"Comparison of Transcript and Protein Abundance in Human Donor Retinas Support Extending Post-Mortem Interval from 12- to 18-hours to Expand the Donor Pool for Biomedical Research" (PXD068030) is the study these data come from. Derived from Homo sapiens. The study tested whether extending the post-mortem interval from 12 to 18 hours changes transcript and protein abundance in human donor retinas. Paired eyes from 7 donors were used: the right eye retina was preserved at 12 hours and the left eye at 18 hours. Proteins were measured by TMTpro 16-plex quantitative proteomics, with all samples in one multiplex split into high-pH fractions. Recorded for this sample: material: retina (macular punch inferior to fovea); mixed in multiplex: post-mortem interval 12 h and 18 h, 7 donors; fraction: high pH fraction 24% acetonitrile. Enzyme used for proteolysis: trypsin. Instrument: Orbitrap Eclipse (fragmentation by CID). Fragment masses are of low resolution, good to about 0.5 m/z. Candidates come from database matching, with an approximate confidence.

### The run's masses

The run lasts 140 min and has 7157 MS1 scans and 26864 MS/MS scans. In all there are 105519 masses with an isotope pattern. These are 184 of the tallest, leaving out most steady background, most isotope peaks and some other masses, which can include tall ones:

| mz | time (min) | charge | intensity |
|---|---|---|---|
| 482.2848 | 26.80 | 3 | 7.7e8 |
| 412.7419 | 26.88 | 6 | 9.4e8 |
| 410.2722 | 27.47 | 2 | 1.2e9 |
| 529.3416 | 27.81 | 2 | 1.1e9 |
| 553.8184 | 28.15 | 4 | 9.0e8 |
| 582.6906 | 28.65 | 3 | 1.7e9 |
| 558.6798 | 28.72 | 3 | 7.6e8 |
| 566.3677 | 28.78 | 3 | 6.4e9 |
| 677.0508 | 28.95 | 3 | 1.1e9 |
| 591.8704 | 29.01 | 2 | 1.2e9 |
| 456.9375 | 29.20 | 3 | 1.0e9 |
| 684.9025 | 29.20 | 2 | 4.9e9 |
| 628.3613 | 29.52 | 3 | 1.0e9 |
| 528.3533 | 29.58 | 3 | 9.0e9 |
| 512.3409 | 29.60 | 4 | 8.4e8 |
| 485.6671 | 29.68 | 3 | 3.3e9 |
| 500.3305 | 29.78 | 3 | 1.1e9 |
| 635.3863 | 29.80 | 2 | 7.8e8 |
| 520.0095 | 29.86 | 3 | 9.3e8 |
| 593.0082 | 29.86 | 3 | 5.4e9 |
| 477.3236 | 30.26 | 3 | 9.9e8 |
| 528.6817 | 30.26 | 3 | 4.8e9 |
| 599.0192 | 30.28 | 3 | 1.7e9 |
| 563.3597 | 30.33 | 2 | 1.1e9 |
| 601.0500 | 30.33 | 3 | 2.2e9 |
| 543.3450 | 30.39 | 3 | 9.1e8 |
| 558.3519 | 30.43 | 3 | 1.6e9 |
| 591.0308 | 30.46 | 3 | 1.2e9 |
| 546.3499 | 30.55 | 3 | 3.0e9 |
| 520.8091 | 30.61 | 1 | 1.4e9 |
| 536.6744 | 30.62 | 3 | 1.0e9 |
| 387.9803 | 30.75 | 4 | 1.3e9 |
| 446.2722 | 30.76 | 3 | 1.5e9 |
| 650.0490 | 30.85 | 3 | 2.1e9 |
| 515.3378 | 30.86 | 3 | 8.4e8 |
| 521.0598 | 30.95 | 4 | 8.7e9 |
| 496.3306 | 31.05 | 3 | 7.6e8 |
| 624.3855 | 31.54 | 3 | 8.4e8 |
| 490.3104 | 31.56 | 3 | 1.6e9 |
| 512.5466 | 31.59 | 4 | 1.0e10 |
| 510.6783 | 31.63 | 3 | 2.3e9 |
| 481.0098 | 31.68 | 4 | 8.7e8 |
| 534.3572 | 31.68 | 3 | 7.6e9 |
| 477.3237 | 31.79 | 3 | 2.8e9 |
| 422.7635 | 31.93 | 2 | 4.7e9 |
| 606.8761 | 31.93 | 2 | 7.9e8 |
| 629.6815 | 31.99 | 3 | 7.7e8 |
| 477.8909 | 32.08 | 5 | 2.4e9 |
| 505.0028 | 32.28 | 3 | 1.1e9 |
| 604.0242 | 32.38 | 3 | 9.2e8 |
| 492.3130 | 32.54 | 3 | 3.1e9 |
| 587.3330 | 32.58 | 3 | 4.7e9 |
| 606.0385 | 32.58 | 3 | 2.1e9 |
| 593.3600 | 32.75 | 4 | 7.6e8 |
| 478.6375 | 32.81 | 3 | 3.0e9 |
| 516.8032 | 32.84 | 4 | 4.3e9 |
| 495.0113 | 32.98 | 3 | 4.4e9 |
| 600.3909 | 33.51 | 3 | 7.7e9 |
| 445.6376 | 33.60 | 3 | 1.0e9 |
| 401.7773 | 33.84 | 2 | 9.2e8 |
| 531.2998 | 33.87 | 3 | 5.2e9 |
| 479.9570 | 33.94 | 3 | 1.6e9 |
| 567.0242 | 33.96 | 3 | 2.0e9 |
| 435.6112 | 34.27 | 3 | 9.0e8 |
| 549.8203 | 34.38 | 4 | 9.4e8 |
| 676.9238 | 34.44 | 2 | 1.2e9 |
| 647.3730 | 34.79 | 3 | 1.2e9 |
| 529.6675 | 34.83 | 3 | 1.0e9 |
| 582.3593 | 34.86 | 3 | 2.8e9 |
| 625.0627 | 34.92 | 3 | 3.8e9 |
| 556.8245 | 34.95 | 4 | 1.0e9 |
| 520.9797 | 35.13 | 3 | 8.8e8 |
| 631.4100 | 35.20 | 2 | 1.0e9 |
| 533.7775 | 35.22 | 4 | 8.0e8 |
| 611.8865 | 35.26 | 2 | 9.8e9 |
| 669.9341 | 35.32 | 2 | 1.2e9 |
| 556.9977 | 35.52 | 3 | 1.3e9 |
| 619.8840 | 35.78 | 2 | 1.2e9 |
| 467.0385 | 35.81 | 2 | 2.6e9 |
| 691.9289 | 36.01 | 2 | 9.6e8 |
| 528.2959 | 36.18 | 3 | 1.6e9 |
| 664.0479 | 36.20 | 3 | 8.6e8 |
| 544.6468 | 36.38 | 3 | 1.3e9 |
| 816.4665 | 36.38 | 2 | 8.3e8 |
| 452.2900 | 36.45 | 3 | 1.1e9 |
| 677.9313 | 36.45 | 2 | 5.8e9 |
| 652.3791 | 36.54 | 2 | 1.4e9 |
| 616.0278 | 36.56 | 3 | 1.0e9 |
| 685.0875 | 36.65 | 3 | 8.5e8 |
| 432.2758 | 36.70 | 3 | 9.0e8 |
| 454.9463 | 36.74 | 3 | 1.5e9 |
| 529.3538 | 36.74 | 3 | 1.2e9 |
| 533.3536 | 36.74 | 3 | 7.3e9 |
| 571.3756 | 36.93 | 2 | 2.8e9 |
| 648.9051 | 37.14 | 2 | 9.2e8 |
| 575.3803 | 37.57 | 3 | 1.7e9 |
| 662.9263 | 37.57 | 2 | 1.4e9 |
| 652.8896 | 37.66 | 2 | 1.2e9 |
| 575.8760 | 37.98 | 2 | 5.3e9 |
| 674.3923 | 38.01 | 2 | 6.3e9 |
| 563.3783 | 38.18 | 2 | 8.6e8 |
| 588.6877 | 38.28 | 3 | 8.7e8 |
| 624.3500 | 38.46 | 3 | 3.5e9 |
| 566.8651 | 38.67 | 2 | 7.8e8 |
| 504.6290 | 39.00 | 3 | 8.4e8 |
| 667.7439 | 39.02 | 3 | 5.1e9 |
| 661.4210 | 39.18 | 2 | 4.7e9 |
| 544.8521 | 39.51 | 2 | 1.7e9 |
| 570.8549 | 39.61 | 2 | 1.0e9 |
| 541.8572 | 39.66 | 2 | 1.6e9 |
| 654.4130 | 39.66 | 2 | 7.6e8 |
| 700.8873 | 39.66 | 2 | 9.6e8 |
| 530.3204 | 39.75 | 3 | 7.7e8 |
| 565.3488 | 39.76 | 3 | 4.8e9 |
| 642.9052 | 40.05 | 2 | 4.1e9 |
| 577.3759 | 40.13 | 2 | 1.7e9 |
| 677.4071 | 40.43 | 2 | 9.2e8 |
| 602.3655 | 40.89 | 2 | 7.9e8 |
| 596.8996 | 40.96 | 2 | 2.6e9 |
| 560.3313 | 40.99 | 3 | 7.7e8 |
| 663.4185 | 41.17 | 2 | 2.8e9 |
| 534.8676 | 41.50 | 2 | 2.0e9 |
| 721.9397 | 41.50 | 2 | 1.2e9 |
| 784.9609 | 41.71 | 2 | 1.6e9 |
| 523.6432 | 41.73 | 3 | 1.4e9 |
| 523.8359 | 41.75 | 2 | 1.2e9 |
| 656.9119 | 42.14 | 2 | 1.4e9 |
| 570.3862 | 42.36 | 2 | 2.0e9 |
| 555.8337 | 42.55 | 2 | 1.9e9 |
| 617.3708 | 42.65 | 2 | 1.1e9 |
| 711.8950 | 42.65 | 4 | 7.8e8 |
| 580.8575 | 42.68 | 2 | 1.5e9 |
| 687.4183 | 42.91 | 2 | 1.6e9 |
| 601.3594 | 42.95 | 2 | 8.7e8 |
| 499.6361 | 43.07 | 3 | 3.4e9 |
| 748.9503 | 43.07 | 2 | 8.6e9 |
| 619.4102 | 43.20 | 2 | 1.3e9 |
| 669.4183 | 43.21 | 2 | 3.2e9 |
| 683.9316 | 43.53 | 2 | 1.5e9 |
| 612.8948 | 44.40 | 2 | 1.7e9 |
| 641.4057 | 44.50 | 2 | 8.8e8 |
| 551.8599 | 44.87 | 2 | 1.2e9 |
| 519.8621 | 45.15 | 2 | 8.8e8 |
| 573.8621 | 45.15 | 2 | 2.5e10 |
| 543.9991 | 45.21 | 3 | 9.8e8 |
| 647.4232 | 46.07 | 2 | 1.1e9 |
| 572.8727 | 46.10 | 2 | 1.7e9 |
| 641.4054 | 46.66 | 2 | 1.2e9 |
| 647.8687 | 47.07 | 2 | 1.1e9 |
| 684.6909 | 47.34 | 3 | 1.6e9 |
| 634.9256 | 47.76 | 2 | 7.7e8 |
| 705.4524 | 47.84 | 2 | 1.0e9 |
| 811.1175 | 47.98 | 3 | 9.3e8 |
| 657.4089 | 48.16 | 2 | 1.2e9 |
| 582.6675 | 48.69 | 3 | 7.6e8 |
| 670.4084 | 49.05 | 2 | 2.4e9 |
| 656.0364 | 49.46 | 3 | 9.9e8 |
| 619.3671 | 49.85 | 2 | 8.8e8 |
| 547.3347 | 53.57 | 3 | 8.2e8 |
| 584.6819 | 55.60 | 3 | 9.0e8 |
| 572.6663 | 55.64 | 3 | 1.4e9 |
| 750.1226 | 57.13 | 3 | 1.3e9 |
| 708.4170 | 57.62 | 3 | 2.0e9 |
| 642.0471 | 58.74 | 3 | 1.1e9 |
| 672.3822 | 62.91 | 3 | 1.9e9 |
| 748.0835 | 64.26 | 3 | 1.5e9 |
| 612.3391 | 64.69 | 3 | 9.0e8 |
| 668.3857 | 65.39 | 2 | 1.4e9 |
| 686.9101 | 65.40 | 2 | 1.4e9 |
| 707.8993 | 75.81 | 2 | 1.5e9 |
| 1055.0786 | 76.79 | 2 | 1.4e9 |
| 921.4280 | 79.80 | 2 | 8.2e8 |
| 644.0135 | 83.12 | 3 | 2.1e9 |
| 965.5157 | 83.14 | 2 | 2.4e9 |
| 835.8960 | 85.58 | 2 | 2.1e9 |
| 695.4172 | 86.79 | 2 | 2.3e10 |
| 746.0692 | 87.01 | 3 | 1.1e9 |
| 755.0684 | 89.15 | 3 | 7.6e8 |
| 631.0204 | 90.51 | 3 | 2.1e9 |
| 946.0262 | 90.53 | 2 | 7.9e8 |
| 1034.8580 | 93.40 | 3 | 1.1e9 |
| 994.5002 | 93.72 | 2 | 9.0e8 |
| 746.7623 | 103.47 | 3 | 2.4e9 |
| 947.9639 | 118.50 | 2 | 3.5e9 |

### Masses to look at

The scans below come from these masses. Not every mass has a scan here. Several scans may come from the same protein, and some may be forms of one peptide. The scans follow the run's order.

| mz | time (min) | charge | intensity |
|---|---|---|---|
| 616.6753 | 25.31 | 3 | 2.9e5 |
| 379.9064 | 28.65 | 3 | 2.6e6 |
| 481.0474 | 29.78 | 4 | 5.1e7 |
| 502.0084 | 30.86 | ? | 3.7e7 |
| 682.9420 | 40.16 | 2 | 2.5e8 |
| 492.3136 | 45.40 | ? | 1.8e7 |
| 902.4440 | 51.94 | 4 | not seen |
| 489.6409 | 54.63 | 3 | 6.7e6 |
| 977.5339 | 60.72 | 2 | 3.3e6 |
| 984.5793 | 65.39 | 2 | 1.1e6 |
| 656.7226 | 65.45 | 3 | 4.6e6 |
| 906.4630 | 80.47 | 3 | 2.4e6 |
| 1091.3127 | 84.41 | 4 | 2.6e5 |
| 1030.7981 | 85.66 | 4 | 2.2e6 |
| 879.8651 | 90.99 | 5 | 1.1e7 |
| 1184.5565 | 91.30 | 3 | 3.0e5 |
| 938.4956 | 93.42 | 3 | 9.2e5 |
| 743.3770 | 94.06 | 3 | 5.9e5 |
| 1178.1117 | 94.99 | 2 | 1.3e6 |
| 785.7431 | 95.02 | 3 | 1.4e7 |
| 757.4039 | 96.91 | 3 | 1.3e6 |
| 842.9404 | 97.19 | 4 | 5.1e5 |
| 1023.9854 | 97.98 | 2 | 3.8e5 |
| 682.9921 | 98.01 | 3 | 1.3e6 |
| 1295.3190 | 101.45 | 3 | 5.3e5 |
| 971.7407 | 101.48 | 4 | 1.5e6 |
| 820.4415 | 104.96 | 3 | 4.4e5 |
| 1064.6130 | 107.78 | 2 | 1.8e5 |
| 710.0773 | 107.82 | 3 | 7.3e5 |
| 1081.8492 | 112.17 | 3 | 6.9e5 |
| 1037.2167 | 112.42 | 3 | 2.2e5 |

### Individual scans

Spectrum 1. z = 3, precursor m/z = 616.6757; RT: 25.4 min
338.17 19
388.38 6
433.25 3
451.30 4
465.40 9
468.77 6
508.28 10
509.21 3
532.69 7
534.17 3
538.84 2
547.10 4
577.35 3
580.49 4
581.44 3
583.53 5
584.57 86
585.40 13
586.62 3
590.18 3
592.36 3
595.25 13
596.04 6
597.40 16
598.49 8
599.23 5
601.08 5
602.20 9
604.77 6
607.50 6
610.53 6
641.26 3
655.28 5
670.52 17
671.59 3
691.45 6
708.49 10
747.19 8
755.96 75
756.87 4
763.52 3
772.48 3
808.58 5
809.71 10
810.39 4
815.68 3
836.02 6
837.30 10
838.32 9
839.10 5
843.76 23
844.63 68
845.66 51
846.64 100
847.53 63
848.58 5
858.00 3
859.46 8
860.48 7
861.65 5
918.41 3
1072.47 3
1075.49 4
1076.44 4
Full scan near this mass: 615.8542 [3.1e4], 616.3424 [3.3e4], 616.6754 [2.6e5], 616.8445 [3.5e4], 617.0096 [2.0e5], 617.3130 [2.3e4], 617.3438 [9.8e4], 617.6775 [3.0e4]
Matched peaks:
- y2+, 338.17
- y5+, 655.28
- y9++, 708.49
- b1+, 433.25
- b5++, 597.40
- b7++, 691.45
- b8++, 755.96
- b9++, 837.30
- b8-H2O++, 747.19
Call: (tmtpro)-QAK(tmtpro)QESTEYR [secure, 99%]

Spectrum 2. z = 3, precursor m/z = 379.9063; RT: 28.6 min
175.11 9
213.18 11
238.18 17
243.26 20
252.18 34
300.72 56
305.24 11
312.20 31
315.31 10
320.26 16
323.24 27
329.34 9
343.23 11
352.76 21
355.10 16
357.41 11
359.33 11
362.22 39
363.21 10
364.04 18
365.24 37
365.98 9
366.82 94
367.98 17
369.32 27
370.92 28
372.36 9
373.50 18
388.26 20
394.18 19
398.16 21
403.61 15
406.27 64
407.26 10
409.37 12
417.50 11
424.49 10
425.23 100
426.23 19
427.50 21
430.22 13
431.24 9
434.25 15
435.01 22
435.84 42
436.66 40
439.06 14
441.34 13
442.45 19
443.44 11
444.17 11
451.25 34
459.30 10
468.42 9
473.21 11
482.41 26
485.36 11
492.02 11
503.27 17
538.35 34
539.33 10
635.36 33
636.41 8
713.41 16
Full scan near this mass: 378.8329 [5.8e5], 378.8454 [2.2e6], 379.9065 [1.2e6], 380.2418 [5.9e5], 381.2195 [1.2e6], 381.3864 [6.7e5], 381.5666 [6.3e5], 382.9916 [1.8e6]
Matched peaks:
- y1+, 175.11
- y2+, 312.20
- y3+, 425.23
- y4+, 538.35
- y5+, 635.36
- y6++, 366.82
- b1+, 406.27
- b2+, 503.27
- b4+, 713.41
- b4++, 357.41
- b6++, 482.41
- y3+ iso1, 426.23
- y4+ iso1, 539.33
- y5+ iso1, 636.41
Call: (tmtpro)-TPPIIHR [secure, 99%]

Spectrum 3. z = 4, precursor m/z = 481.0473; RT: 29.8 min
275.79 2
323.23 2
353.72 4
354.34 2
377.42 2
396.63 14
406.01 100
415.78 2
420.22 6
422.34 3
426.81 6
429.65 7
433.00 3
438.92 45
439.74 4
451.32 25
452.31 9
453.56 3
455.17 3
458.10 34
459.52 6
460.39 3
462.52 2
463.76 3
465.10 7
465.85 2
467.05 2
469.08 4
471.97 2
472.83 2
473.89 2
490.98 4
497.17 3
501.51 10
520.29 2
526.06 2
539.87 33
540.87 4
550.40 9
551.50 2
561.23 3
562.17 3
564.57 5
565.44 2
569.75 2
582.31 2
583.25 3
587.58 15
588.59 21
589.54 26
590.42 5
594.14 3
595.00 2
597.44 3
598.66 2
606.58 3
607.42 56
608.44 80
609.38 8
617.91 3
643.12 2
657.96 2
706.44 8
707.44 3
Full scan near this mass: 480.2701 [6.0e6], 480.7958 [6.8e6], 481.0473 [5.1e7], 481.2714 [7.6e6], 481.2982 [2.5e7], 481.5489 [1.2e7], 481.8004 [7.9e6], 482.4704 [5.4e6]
Matched peaks:
- y1+, 451.32
- y2+, 550.40
- y3+, 607.42
- y4+, 706.44
- y8+++, 501.51
- b1+, 420.22
- b4++, 539.87
- b5++, 608.44
- b5+++, 406.01
- b6+++, 438.92
- b7+++, 458.10
- y1+ iso1, 452.31
- y2+ iso1, 551.50
- y4+ iso1, 707.44
Call: (tmtpro)-DK(tmtpro)PEHVGVK(tmtpro) [secure, 99%]

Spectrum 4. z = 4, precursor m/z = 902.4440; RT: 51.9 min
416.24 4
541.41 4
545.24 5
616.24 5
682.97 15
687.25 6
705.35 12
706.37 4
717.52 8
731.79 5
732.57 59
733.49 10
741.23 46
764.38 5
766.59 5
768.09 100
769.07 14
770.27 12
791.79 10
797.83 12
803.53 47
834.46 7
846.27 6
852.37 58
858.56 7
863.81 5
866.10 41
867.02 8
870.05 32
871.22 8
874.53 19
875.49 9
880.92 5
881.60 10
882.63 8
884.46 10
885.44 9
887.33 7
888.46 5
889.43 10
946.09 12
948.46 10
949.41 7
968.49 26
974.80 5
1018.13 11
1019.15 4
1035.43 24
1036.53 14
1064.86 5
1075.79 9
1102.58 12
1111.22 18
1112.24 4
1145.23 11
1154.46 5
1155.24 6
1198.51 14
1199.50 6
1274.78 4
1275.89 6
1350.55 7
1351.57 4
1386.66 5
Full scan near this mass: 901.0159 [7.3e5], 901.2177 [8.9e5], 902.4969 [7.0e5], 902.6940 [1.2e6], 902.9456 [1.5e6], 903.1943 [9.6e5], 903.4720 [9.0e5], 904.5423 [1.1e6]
Matched peaks:
- y3+, 416.24
- y4+, 545.24
- y5+, 705.35
- y6+, 834.46
- y7+, 948.46
- y8+, 1035.43
- y9+, 1198.51
- y11+, 1386.66
- b4++, 541.41
- b7++, 682.97
- b8++, 732.57
- b9++, 768.09
- b11++, 866.10
- b12++, 946.09
- b13++, 974.80
- b14++, 1018.13
- b15++, 1075.79
- b16++, 1111.22
- y5-H2O+, 687.25
- y5+ iso1, 706.37
- y7+ iso1, 949.41
- y8+ iso1, 1036.53
- y9+ iso1, 1199.50
Call: (tmtpro)-K(tmtpro)SPC(cam)PSVVAPVC(cam)GSDASTYSNEC(cam)ELQR [secure, 99%]

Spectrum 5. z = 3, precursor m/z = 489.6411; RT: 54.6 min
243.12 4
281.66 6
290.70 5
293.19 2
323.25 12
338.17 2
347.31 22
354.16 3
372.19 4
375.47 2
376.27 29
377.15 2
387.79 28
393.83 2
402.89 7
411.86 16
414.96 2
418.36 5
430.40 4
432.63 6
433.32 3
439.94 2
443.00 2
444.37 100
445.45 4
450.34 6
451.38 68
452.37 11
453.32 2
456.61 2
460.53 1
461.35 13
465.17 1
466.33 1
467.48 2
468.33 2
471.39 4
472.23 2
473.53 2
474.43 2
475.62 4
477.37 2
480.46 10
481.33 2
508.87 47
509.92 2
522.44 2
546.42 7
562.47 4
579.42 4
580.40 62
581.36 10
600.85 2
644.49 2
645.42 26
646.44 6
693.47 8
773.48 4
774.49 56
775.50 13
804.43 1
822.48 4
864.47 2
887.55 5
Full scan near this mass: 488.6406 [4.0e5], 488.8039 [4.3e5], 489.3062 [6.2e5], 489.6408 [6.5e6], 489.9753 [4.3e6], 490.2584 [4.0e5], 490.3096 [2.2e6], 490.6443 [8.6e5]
Matched peaks:
- y1+, 451.38
- y2+, 580.40
- y2++, 290.70
- y3+, 693.47
- y3++, 347.31
- y4+, 822.48
- y4++, 411.86
- y5++, 461.35
- b2+, 546.42
- b3+, 645.42
- b3++, 323.25
- b4+, 774.49
- b4++, 387.79
- b5+, 887.55
- b5++, 444.37
- b6++, 508.87
- y2-H2O+, 562.47
- y1+ iso1, 452.37
- y2+ iso1, 581.36
- b3+ iso1, 646.44
- b4+ iso1, 775.50
Call: (tmtpro)-QLVEIEK(tmtpro) [favoured, 80%] or (tmtpro)-QLVELEK(tmtpro) [outside chance, 15%]
Leucine and isoleucine cannot be told apart here.

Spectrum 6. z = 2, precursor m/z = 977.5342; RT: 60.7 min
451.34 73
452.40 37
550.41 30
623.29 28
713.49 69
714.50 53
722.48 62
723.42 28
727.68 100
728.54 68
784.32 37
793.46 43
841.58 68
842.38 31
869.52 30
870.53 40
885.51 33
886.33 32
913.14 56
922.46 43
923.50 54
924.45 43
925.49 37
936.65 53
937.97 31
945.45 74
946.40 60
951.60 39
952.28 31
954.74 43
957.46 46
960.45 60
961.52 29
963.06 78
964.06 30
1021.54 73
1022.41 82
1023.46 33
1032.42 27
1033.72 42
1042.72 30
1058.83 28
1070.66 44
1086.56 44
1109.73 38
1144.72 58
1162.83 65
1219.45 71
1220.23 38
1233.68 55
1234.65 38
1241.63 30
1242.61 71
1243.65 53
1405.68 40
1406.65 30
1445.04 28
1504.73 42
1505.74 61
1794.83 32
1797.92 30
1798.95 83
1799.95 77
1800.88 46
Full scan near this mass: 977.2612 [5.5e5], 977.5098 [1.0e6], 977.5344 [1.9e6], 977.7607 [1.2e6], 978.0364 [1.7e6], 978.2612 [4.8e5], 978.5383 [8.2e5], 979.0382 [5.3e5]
Matched peaks:
- y1+, 451.34
- y2+, 550.41
- y3+, 713.49
- y5+, 869.52
- y6+, 1032.42
- b3+, 623.29
- b4+, 722.48
- b5+, 793.46
- b6+, 922.46
- b9+, 1241.63
- b4+ iso1, 723.42
Call: (tmtpro)-SC(cam)AVAEYGVYVK(tmtpro) [probable, 90%]

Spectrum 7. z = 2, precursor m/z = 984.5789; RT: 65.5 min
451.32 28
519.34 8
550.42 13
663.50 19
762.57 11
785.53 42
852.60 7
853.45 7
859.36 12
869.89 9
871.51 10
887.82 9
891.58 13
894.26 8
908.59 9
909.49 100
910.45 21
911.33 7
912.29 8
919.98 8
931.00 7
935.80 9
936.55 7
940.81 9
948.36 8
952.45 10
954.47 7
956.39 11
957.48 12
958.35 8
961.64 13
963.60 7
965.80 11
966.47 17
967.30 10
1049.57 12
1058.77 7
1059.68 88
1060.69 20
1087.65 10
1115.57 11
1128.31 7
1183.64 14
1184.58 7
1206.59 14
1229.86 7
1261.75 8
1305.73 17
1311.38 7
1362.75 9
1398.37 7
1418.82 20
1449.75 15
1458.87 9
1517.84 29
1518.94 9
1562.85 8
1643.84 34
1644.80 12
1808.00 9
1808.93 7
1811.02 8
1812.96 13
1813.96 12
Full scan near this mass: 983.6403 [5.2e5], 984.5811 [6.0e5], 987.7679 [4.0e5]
Matched peaks:
- y1+, 451.32
- y2+, 550.42
- y3+, 663.50
- y4+, 762.57
- y5+, 891.58
- y7+, 1059.68
- y9+, 1261.75
- y10+, 1362.75
- y11+, 1449.75
- y12+, 1562.85
- b2+, 519.34
- b6+, 909.49
- b9+, 1206.59
- b10+, 1305.73
- b11+, 1418.82
- b12+, 1517.84
- a8+, 1049.57
- b6+ iso1, 910.45
- y7+ iso1, 1060.69
- b12+ iso1, 1518.94
Call: (tmtpro)-TISTSDPAEVLVK(tmtpro) [secure, 99%]

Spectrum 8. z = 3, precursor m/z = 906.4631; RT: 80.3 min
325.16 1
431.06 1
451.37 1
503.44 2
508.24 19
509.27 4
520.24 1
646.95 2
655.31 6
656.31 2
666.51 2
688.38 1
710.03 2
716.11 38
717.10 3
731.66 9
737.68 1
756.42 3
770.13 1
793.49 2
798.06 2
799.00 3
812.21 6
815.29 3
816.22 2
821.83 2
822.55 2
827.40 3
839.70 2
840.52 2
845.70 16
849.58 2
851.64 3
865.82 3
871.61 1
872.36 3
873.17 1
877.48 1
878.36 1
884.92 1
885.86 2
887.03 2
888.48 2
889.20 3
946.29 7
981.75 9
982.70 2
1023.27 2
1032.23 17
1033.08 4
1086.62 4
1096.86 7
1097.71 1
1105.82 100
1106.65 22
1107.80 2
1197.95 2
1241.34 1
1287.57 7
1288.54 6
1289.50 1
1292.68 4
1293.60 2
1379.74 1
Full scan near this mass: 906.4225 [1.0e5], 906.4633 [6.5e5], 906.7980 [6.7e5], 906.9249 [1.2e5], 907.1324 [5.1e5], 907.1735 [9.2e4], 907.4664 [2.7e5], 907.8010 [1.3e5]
Matched peaks:
- y5+, 508.24
- y6+, 655.31
- y7+, 756.42
- y8+, 827.40
- y12+, 1287.57
- b6++, 503.44
- b11++, 716.11
- b13++, 815.29
- b14++, 872.36
- b15++, 946.29
- b16++, 981.75
- b17++, 1032.23
- b18++, 1105.82
- y5+ iso1, 509.27
- y6+ iso1, 656.31
- y12+ iso1, 1288.54
Call: (tmtpro)-ETVSQRPGATVPTDFATFPSSAF [secure, 99%]

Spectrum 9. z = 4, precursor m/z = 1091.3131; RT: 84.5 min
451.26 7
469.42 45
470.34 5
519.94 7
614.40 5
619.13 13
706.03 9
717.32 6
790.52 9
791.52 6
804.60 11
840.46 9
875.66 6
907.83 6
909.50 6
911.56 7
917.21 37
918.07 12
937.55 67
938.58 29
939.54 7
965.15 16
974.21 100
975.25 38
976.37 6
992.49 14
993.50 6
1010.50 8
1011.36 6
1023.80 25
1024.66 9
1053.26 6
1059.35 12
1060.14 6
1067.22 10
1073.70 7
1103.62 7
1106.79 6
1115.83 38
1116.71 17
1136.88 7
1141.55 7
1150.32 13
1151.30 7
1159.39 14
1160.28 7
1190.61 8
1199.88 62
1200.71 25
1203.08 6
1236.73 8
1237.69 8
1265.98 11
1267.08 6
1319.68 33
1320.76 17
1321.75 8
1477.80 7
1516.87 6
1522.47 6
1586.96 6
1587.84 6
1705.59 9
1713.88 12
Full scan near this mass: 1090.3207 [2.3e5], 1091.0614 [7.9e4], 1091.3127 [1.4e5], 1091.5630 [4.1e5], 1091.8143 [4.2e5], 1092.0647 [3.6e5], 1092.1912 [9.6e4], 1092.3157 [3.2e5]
Matched peaks:
- y1+, 451.26
- y2+, 614.40
- y4+, 840.46
- y5+, 937.55
- y5++, 469.42
- y6++, 519.94
- y8+, 1236.73
- y8++, 619.13
- y10++, 706.03
- y14++, 917.21
- y15++, 974.21
- y17++, 1067.22
- y26++, 1522.47
- b5+, 790.52
- b8+, 1103.62
- b9+, 1190.61
- b10+, 1319.68
- b19++, 1115.83
- b22++, 1265.98
- b19-H2O++, 1106.79
- b21-H2O++, 1199.88
- y16++ or b17++, 1023.80
- b20-H2O++ or y19-H2O++, 1150.32
- y19++ or b20++, 1159.39
- b5+ iso1, 791.52
- y5+ iso1, 938.58
- y8+ iso1, 1237.69
- b10+ iso1, 1320.76
Call: (tmtpro)-DLTGVNAQSEPVASGWELASVNPEPVSSPTTPPEYK(tmtpro) [secure, 99%]

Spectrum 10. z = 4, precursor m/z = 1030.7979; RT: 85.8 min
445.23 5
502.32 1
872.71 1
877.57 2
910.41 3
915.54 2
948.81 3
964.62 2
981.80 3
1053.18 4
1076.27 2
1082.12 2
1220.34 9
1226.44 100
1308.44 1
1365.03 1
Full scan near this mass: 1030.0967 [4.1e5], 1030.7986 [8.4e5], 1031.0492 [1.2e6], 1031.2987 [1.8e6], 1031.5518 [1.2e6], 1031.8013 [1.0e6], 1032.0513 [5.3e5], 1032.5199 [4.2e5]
Matched peaks:
- y4+, 445.23
- y5+, 877.57
- y6+, 964.62
- b20+++, 910.41
- b21+++, 948.81
- b22+++, 981.80
- b26+++, 1226.44
- b26-H2O+++, 1220.34
Call: (tmtpro)-LHEEEIQELQAQIQEQHVQIDVDVSK(tmtpro)PDLT [uncertain, 60%]

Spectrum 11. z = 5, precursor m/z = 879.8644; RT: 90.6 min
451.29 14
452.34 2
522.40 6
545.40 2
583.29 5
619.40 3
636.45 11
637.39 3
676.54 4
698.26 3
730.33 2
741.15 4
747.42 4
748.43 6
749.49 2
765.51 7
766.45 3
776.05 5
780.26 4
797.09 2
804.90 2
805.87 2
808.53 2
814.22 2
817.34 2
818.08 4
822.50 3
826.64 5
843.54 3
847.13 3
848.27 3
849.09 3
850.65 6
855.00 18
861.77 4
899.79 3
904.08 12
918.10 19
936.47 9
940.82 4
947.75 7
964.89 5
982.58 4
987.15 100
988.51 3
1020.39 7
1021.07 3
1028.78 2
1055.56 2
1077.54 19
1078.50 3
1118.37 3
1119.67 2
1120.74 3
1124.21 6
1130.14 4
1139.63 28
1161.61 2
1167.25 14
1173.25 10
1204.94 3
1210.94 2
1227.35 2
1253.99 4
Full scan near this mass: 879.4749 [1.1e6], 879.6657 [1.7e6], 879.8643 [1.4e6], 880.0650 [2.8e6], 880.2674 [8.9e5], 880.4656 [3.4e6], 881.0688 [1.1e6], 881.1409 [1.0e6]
Matched peaks:
- y1+, 451.29
- y2+, 522.40
- y3+, 636.45
- y4+, 765.51
- b24+++, 1077.54
- b25+++, 1139.63
- b26+++, 1173.25
- y4-H2O+, 747.42
- y1+ iso1, 452.34
- y3+ iso1, 637.39
- y4+ iso1, 766.45
Call: (tmtpro)-K(tmtpro)EEQEVQATLESEEVDLNAGLHGNWTLENAK(tmtpro) with an M+1 precursor [probable, 90%]

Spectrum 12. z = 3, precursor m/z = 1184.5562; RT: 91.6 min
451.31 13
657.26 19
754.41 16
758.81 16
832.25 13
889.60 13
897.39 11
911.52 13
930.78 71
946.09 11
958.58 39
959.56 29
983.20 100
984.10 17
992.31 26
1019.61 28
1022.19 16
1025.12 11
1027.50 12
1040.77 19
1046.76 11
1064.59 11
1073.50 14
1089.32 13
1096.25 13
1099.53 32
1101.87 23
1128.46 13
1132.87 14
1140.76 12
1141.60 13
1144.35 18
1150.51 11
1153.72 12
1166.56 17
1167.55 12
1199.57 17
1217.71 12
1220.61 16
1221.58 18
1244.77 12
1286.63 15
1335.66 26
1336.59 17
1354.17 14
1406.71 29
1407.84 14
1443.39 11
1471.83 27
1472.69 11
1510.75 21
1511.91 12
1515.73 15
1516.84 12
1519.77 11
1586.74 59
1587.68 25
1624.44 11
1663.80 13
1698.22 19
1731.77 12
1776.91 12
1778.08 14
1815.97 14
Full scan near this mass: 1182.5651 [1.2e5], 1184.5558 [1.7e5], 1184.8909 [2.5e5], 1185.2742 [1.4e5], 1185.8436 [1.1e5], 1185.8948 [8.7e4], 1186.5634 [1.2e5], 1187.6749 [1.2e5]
Matched peaks:
- y6+, 754.41
- y7++, 451.31
- y8+, 958.58
- y10+, 1220.61
- y11+, 1335.66
- y12+, 1406.71
- y13+, 1519.77
- y18++, 983.20
- y19++, 1040.77
- b6+, 1027.50
- b7+, 1128.46
- b8+, 1199.57
- b9+, 1286.63
- b12+, 1586.74
- b19-H2O++, 1099.53
- y8+ iso1, 959.56
- y11+ iso1, 1336.59
- y12+ iso1, 1407.84
- b12+ iso1, 1587.68
Call: (tmtpro)-EGTFC(cam)QTASGQDGSGPFLADFN(deam)GFSHLELR with an M+1 precursor [uncertain, 60%]

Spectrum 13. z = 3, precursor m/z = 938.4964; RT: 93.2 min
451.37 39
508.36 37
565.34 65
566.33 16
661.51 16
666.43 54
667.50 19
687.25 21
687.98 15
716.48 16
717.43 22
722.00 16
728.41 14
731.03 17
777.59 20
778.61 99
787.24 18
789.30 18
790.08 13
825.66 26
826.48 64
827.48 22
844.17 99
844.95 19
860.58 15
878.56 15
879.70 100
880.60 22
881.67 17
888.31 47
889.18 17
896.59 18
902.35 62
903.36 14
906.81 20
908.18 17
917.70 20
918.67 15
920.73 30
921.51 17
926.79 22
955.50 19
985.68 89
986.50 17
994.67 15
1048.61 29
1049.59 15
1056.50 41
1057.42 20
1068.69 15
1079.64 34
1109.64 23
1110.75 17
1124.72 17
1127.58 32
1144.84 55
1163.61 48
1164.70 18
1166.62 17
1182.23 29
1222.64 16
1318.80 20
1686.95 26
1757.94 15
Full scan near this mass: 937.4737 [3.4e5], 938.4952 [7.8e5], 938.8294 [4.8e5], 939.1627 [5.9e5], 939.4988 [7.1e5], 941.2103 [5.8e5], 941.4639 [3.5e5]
Matched peaks:
- y1+, 451.37
- y2+, 508.36
- y3+, 565.34
- y4+, 666.43
- y5+, 826.48
- y6+, 955.50
- y7+, 1056.50
- y8+, 1127.58
- y12++, 777.59
- b5+, 878.56
- b7+, 1048.61
- b8+, 1163.61
- b10++, 687.25
- b11++, 731.03
- b13+, 1686.95
- b13++, 844.17
- b14+, 1757.94
- b14++, 879.70
- b16++, 994.67
- y8-H2O+, 1109.64
- y9-H2O+, 1222.64
- b11-H2O++, 722.00
- b12-H2O++, 778.61
- b16-H2O++, 985.68
- b19-H2O++, 1144.84
- y3+ iso1, 566.33
- y4+ iso1, 667.50
- y5+ iso1, 827.48
- b7+ iso1, 1049.59
- y7+ iso1, 1057.42
- y8-H2O+ iso1, 1110.75
- b8+ iso1, 1164.70
Call: (tmtpro)-EDVETGLDPLSLLATEC(cam)TGGK(tmtpro) [secure, 99%]

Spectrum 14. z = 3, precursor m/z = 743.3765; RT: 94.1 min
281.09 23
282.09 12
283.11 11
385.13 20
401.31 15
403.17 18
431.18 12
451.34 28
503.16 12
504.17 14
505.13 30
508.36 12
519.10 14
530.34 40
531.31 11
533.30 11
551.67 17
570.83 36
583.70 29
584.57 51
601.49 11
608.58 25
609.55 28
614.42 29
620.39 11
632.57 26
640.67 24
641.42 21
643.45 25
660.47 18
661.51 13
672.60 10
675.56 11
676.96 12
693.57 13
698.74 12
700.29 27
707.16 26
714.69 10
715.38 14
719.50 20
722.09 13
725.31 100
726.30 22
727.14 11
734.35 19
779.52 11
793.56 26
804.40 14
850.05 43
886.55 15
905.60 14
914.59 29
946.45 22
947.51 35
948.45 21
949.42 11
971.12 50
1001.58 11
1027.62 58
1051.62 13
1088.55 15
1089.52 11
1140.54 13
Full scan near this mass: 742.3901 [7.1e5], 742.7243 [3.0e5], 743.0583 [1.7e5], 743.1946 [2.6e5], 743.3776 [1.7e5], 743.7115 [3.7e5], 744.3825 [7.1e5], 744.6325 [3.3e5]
Matched peaks:
- y3+, 401.31
- y4+, 530.34
- y5+, 643.45
- y7+, 886.55
- y8+, 1001.58
- y9+, 1088.55
- y10++, 601.49
- b8+, 1140.54
- b8++, 570.83
- b9++, 614.42
- b11++, 700.29
- b12++, 793.56
- b13++, 850.05
- b14++, 914.59
- b15++, 971.12
- b14-H2O++, 905.60
- b16++ or b7+, 1027.62
- y4+ iso1, 531.31
- y9+ iso1, 1089.52
Call: (tmtpro)-GNSDYADLSDGWLEIIR [probable, 90%]

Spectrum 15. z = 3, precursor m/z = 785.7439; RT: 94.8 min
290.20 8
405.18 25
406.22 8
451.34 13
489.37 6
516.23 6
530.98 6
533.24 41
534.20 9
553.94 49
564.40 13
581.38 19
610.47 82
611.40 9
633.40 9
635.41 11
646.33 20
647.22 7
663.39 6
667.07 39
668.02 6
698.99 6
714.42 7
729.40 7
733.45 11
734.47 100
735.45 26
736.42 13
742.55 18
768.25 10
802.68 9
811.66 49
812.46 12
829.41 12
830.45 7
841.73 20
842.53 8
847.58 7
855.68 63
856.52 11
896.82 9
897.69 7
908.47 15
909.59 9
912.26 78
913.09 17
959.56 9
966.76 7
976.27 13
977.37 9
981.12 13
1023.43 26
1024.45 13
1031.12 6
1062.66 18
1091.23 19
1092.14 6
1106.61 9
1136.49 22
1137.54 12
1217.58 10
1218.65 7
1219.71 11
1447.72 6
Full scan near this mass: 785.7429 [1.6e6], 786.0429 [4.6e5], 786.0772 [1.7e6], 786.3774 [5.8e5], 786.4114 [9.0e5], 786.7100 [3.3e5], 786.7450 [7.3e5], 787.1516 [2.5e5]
Matched peaks:
- y2+, 290.20
- y3+, 405.18
- y4+, 533.24
- y5+, 646.33
- y7+, 908.47
- y8+, 1023.43
- y9+, 1136.49
- y11++, 698.99
- y13++, 811.66
- b3+, 635.41
- b4+, 734.47
- b6+, 959.56
- b7+, 1106.61
- b7++, 553.94
- b8+, 1219.71
- b8++, 610.47
- b9++, 667.07
- b10+, 1447.72
- b12++, 855.68
- b13++, 912.26
- b14++, 976.27
- b16++, 1091.23
- y4-NH3+, 516.23
- b2-H2O+, 489.37
- y4+ iso1, 534.20
- y5+ iso1, 647.22
- b4+ iso1, 735.45
- y7+ iso1, 909.59
- y8+ iso1, 1024.45
- y9+ iso1, 1137.54
Call: (tmtpro)-TTQVPQFILDDFIQN(deam)DR [probable, 90%]

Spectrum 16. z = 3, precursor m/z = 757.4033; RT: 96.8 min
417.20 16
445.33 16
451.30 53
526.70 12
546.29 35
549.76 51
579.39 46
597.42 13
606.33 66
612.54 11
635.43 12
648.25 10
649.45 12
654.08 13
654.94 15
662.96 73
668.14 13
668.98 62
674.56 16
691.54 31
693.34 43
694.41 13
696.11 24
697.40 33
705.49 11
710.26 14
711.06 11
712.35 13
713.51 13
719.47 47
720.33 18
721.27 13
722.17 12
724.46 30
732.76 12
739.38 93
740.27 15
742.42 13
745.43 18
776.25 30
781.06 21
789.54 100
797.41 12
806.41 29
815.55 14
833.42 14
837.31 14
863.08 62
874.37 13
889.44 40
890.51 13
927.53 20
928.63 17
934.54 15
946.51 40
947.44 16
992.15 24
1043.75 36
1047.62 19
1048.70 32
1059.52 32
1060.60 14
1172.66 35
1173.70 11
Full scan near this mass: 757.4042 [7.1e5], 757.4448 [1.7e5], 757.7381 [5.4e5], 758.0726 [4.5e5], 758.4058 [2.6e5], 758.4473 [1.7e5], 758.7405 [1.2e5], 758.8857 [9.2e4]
Matched peaks:
- y1+, 451.30
- y2+, 579.39
- y4+, 797.41
- y7++, 549.76
- y9++, 662.96
- y10++, 719.47
- y11++, 776.25
- b8+, 833.42
- b9+, 946.51
- b10+, 1059.52
- b11+, 1172.66
- b15++, 781.06
- b12-H2O++ or y8++, 606.33
- b9+ iso1, 947.44
- b10+ iso1, 1060.60
- b11+ iso1, 1173.70
Call: TGSDLM(ox)VLLLLGDESMQK(tmtpro) [secure, 99%]

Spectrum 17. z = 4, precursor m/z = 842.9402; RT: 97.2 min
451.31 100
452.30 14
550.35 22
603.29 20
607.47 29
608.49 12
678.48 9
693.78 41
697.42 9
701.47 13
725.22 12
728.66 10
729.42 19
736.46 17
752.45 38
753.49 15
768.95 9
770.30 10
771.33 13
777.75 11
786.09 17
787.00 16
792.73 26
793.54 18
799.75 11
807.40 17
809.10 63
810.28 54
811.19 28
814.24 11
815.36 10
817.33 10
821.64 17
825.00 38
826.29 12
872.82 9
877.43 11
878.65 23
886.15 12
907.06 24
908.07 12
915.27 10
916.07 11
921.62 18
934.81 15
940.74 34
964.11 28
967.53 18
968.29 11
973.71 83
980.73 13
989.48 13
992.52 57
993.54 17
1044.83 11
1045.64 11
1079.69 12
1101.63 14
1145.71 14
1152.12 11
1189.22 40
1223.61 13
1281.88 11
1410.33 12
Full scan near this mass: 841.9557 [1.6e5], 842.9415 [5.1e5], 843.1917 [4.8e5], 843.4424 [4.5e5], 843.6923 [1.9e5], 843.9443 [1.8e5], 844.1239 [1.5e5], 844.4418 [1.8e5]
Matched peaks:
- y1+, 451.31
- y2+, 550.35
- y3+, 607.47
- y4+, 736.46
- y5+, 807.40
- y19++, 1189.22
- b6+, 992.52
- b11++, 752.45
- b12++, 809.10
- b14++, 916.07
- b15++, 980.73
- b17++, 1101.63
- b18++, 1152.12
- b20++, 1281.88
- b23++, 1410.33
- b14-H2O++, 907.06
- b5+ or y13++, 877.43
- y1+ iso1, 452.30
- y3+ iso1, 608.49
- b6+ iso1, 993.54
Call: (tmtpro)-TLTQEDPGDNQITLEEITQMAEGVK(tmtpro) [probable, 90%]

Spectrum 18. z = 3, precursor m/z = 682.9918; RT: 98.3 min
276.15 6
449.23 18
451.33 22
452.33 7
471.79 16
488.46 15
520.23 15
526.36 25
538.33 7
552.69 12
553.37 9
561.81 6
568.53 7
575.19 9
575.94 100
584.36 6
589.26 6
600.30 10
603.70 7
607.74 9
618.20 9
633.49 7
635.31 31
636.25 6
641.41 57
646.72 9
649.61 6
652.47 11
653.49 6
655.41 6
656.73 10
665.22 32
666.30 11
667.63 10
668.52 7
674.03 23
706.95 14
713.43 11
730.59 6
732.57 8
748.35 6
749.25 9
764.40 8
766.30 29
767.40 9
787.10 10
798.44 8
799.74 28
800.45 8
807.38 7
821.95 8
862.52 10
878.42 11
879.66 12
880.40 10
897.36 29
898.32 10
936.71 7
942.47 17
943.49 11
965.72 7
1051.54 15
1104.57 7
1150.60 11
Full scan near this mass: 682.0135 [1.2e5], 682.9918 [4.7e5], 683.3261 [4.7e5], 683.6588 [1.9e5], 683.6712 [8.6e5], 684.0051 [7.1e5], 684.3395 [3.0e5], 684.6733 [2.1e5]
Matched peaks:
- y3+, 449.23
- y4+, 520.23
- y5+, 635.31
- y6+, 766.30
- y7+, 897.36
- b6+, 1051.54
- b7+, 1150.60
- b7++, 575.94
- b8++, 641.41
- b9++, 706.95
- b10++, 764.40
- y5-NH3+, 618.20
- y6-H2O+, 748.35
- y6-NH3+, 749.25
- b12++ or y7-NH3+, 880.40
- y5+ iso1, 636.25
- y6+ iso1, 767.40
- y7+ iso1, 898.32
Call: (tmtpro)-IEFLDEVMMDAC(cam)NR [secure, 99%]

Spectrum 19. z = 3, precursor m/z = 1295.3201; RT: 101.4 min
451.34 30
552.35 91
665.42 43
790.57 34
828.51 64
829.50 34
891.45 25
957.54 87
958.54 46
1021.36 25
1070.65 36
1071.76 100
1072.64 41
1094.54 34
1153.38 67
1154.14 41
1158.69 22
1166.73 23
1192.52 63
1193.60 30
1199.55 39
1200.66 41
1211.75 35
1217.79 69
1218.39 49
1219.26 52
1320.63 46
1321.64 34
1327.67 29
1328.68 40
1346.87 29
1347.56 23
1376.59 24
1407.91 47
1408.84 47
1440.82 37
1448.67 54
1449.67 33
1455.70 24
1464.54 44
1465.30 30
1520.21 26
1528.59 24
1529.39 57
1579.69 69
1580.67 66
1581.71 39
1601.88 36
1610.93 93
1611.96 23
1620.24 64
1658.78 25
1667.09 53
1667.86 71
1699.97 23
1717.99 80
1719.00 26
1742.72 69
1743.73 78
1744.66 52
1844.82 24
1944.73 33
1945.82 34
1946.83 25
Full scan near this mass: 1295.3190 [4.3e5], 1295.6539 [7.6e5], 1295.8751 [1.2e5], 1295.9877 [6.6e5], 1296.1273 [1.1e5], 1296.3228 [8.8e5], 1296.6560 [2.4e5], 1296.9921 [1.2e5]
Matched peaks:
- y1+, 451.34
- y2+, 552.35
- y3+, 665.42
- y4+, 828.51
- y5+, 957.54
- y6+, 1070.65
- y7+, 1199.55
- y8+, 1327.67
- y9+, 1440.82
- y15++, 1071.76
- y16++, 1153.38
- y17++, 1218.39
- y19++, 1346.87
- b5+, 891.45
- b8+, 1192.52
- b9+, 1320.63
- b10+, 1448.67
- b11+, 1579.69
- b12+, 1742.72
- b17++, 1158.69
- b21++, 1407.91
- b22++, 1464.54
- b23++, 1528.59
- b25++, 1667.09
- y14++ or b15-H2O++, 1021.36
- b23-H2O++ or b23-NH3++, 1520.21
- y4+ iso1, 829.50
- y5+ iso1, 958.54
- b8+ iso1, 1193.60
- b9+ iso1, 1321.64
- b10+ iso1, 1449.67
- b11+ iso1, 1580.67
- b12+ iso1, 1743.73
Call: (tmtpro)-NTELEDSVQQMYTTNQEQLQEIEYLTK(tmtpro) [secure, 99%]

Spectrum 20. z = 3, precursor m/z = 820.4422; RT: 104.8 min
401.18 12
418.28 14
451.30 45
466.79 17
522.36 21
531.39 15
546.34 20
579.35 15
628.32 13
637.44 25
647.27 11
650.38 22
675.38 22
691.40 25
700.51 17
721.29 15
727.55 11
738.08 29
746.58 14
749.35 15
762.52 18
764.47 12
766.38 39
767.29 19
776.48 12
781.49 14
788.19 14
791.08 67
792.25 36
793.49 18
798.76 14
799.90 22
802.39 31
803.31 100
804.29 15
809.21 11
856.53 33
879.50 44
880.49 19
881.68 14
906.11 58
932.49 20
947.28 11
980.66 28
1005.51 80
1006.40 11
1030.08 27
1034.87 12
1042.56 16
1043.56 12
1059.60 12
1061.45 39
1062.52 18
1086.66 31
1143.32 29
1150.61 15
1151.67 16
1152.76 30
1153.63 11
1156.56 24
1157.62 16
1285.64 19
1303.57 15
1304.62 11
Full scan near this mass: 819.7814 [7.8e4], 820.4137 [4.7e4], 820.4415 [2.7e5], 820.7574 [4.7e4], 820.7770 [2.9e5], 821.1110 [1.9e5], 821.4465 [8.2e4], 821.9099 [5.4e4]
Matched peaks:
- y3+, 401.18
- y5+, 637.44
- y6+, 766.38
- y7+, 879.50
- y8+, 1042.56
- y10+, 1285.64
- y12++, 764.47
- b1+, 418.28
- b2+, 546.34
- b3+, 675.38
- b4+, 803.31
- b5+, 932.49
- b6+, 1061.45
- b8+, 1303.57
- b10++, 791.08
- b13++, 980.66
- b14++, 1030.08
- b15++, 1086.66
- b16++, 1143.32
- y6-NH3+, 749.35
- a3+, 647.27
- y9+ or b7-H2O+, 1156.56
- y6+ iso1, 767.29
- b4+ iso1, 804.29
- y7+ iso1, 880.49
- y8+ iso1, 1043.56
- b6+ iso1, 1062.52
- b8+ iso1, 1304.62
Call: (tmtpro)-LQEQEELENYIEHVLLR [secure, 99%]

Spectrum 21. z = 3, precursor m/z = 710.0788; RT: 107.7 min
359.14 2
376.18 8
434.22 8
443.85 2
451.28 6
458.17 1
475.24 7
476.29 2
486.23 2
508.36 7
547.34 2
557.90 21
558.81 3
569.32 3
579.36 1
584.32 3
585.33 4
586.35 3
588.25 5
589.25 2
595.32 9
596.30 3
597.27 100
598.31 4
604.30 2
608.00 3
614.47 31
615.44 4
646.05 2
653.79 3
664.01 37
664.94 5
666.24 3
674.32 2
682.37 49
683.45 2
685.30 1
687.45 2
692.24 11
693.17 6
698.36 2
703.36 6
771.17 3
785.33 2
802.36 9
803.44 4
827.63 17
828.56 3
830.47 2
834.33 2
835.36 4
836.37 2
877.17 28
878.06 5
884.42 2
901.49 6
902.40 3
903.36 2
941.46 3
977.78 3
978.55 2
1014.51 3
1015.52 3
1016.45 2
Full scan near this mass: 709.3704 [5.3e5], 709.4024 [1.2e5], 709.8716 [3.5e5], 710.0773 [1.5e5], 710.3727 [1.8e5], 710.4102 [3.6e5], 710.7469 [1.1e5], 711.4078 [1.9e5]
Matched peaks:
- y3+, 376.18
- y4+, 475.24
- y5+, 588.25
- y6+, 703.36
- y7+, 802.36
- y8+, 901.49
- y8++, 451.28
- y9+, 1014.51
- b1+, 434.22
- b6+, 1015.52
- b8++, 614.47
- b9++, 664.01
- b12++, 827.63
- b13++, 877.17
- y4+ iso1, 476.29
- y5+ iso1, 589.25
- y7+ iso1, 803.44
- y8+ iso1, 902.40
- b6+ iso1, 1016.45
Call: (tmtpro)-ELPLEEVLVVDLVNSR [probable, 90%]

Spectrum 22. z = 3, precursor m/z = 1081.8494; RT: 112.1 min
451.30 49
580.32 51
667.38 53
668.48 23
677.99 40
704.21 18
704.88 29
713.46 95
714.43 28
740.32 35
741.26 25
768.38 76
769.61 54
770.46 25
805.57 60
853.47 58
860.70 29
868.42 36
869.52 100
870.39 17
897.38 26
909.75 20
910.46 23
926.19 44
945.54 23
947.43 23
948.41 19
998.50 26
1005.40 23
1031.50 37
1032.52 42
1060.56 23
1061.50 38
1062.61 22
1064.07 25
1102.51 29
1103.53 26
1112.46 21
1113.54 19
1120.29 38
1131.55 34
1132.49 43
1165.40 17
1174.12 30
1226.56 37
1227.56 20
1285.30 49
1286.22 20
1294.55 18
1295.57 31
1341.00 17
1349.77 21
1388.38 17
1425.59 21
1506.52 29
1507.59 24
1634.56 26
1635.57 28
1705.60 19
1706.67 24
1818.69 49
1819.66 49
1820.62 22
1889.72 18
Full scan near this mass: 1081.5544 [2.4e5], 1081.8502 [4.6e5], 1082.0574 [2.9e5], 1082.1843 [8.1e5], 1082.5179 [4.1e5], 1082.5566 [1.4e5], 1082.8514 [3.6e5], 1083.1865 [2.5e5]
Matched peaks:
- y1+, 451.30
- y2+, 580.32
- y3+, 667.38
- y4+, 768.38
- y5+, 897.38
- y6+, 998.50
- y7+, 1112.46
- y8+, 1226.56
- y9++, 677.99
- y10+, 1425.59
- y10++, 713.46
- y12++, 805.57
- y13++, 869.52
- y14++, 926.19
- y20++, 1285.30
- y21++, 1349.77
- b9+, 1005.40
- b13+, 1506.52
- b14+, 1634.56
- b15+, 1705.60
- b15++, 853.47
- b16+, 1818.69
- b16++, 909.75
- b17+, 1889.72
- b17++, 945.54
- b21++, 1174.12
- a7+, 704.21
- y17++ or b10+, 1120.29
- y3+ iso1, 668.48
- y7+ iso1, 1113.54
- y8+ iso1, 1227.56
- b13+ iso1, 1507.59
- b14+ iso1, 1635.57
- b15+ iso1, 1706.67
- b16+ iso1, 1819.66
Call: TEDSLEGC(cam)LDC(cam)LLQALAQNNTETSEK(tmtpro) [secure, 99%]

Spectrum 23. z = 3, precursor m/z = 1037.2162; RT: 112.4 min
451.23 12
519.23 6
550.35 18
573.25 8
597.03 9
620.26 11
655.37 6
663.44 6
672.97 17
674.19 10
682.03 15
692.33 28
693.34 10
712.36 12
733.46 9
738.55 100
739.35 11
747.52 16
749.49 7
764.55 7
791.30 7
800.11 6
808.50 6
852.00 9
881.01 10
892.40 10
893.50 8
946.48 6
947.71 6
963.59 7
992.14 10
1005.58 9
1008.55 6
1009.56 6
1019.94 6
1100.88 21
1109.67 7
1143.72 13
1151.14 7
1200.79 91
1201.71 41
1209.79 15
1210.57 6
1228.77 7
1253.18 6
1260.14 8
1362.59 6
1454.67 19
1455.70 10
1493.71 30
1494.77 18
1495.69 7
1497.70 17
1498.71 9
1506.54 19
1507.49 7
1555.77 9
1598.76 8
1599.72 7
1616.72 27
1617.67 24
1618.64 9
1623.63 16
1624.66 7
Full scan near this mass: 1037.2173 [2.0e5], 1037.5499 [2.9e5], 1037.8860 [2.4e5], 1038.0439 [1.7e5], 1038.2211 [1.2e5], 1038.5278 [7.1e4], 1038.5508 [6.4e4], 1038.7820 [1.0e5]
Matched peaks:
- y6+, 692.33
- y7+, 791.30
- y8+, 892.40
- y9+, 1005.58
- y15+, 1616.72
- b4+, 733.46
- b12+, 1493.71
- b12++, 747.52
- b15++, 881.01
- b19++, 1109.67
- b21++, 1209.79
- b22++, 1260.14
- y5-H2O+, 573.25
- y15-H2O+, 1598.76
- b7-H2O+, 946.48
- b11-H2O+, 1362.59
- b12-H2O++, 738.55
- b20-H2O++, 1151.14
- b21-H2O++, 1200.79
- y6+ iso1, 693.34
- b12+ iso1, 1494.77
- y15-H2O+ iso1, 1599.72
- y15+ iso1, 1617.67
Call: (tmtpro)-VLTDSGSLDSTIPGIENTITVTTEQLT [uncertain, 60%]

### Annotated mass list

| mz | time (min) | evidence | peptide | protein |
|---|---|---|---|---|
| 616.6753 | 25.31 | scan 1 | (tmtpro)-QAK(tmtpro)QESTEYR | VIM |
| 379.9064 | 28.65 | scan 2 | (tmtpro)-TPPIIHR | WNK2 (or a close relative) |
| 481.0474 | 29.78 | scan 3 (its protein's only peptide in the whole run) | (tmtpro)-DK(tmtpro)PEHVGVK(tmtpro) | ISCA1 (rests on one peptide) |
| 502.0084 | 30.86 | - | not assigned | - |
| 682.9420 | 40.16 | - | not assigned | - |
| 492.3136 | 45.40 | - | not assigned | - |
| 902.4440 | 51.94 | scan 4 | (tmtpro)-K(tmtpro)SPC(cam)PSVVAPVC(cam)GSDASTYSNEC(cam)ELQR | AGRN |
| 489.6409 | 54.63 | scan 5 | (tmtpro)-QLVEIEK(tmtpro) (I or L uncertain) | HP (or a close relative) |
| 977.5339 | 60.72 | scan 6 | (tmtpro)-SC(cam)AVAEYGVYVK(tmtpro) | HP (or a close relative) |
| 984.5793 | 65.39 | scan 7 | (tmtpro)-TISTSDPAEVLVK(tmtpro) | MTDH |
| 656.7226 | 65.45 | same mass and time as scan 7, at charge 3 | (tmtpro)-TISTSDPAEVLVK(tmtpro) | MTDH |
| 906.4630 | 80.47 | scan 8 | (tmtpro)-ETVSQRPGATVPTDFATFPSSAF | DCTN1 |
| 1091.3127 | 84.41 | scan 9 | (tmtpro)-DLTGVNAQSEPVASGWELASVNPEPVSSPTTPPEYK(tmtpro) | CDR2 |
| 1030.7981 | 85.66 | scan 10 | (tmtpro)-LHEEEIQELQAQIQEQHVQIDVDVSK(tmtpro)PDLT (uncertain) | VIM, if the peptide is right |
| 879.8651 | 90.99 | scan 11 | (tmtpro)-K(tmtpro)EEQEVQATLESEEVDLNAGLHGNWTLENAK(tmtpro) with an M+1 precursor | DHX9 |
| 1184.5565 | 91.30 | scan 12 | (tmtpro)-EGTFC(cam)QTASGQDGSGPFLADFN(deam)GFSHLELR with an M+1 precursor (uncertain) | AGRN, if the peptide is right |
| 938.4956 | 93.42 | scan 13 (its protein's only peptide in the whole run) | (tmtpro)-EDVETGLDPLSLLATEC(cam)TGGK(tmtpro) | DENND4C (rests on one peptide) |
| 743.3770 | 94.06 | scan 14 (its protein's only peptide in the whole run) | (tmtpro)-GNSDYADLSDGWLEIIR | TCTN2 (rests on one peptide) |
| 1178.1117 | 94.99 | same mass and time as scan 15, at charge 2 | (tmtpro)-TTQVPQFILDDFIQN(deam)DR | DHX9 |
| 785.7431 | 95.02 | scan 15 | (tmtpro)-TTQVPQFILDDFIQN(deam)DR | DHX9 |
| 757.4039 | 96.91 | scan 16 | TGSDLM(ox)VLLLLGDESMQK(tmtpro) | RAP1GDS1 |
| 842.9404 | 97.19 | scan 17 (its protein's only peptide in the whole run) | (tmtpro)-TLTQEDPGDNQITLEEITQMAEGVK(tmtpro) | RASGRF1 (rests on one peptide) |
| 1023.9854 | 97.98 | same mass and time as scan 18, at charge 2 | (tmtpro)-IEFLDEVMMDAC(cam)NR | LDHD |
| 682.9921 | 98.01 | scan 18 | (tmtpro)-IEFLDEVMMDAC(cam)NR | LDHD |
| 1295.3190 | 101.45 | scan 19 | (tmtpro)-NTELEDSVQQMYTTNQEQLQEIEYLTK(tmtpro) | CDR2 |
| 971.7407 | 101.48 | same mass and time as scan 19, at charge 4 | (tmtpro)-NTELEDSVQQMYTTNQEQLQEIEYLTK(tmtpro) | CDR2 |
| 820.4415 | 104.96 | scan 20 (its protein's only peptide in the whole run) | (tmtpro)-LQEQEELENYIEHVLLR | VGF (rests on one peptide) |
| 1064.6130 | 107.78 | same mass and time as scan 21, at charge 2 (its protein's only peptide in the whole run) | (tmtpro)-ELPLEEVLVVDLVNSR | DENND2A (rests on one peptide) |
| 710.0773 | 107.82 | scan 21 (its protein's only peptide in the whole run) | (tmtpro)-ELPLEEVLVVDLVNSR | DENND2A (rests on one peptide) |
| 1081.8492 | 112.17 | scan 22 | TEDSLEGC(cam)LDC(cam)LLQALAQNNTETSEK(tmtpro) | RAP1GDS1 |
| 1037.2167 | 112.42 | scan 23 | (tmtpro)-VLTDSGSLDSTIPGIENTITVTTEQLT (uncertain) | MTDH, if the peptide is right |

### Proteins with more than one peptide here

- Scans 5 and 6: 2 peptides of Haptoglobin (HP, P00738). These scans cover residues 229-235 and 380-391 of its 406 residues. Each could also come from a close relative.
- Scans 9 and 19: 2 peptides of Cerebellar degeneration-related protein 2 (CDR2, Q01850). These scans cover residues 42-68 and 388-423 of its 454 residues.
- Scans 11 and 15: 2 peptides of ATP-dependent RNA helicase A (DHX9, Q08211). These scans cover residues 152-182 and 418-434 of its 1270 residues.
- Scans 16 and 22: 2 peptides of Rap1 GTPase-GDP dissociation stimulator 1 (RAP1GDS1, P52306). These scans cover residues 19-44 and 291-308 of its 607 residues.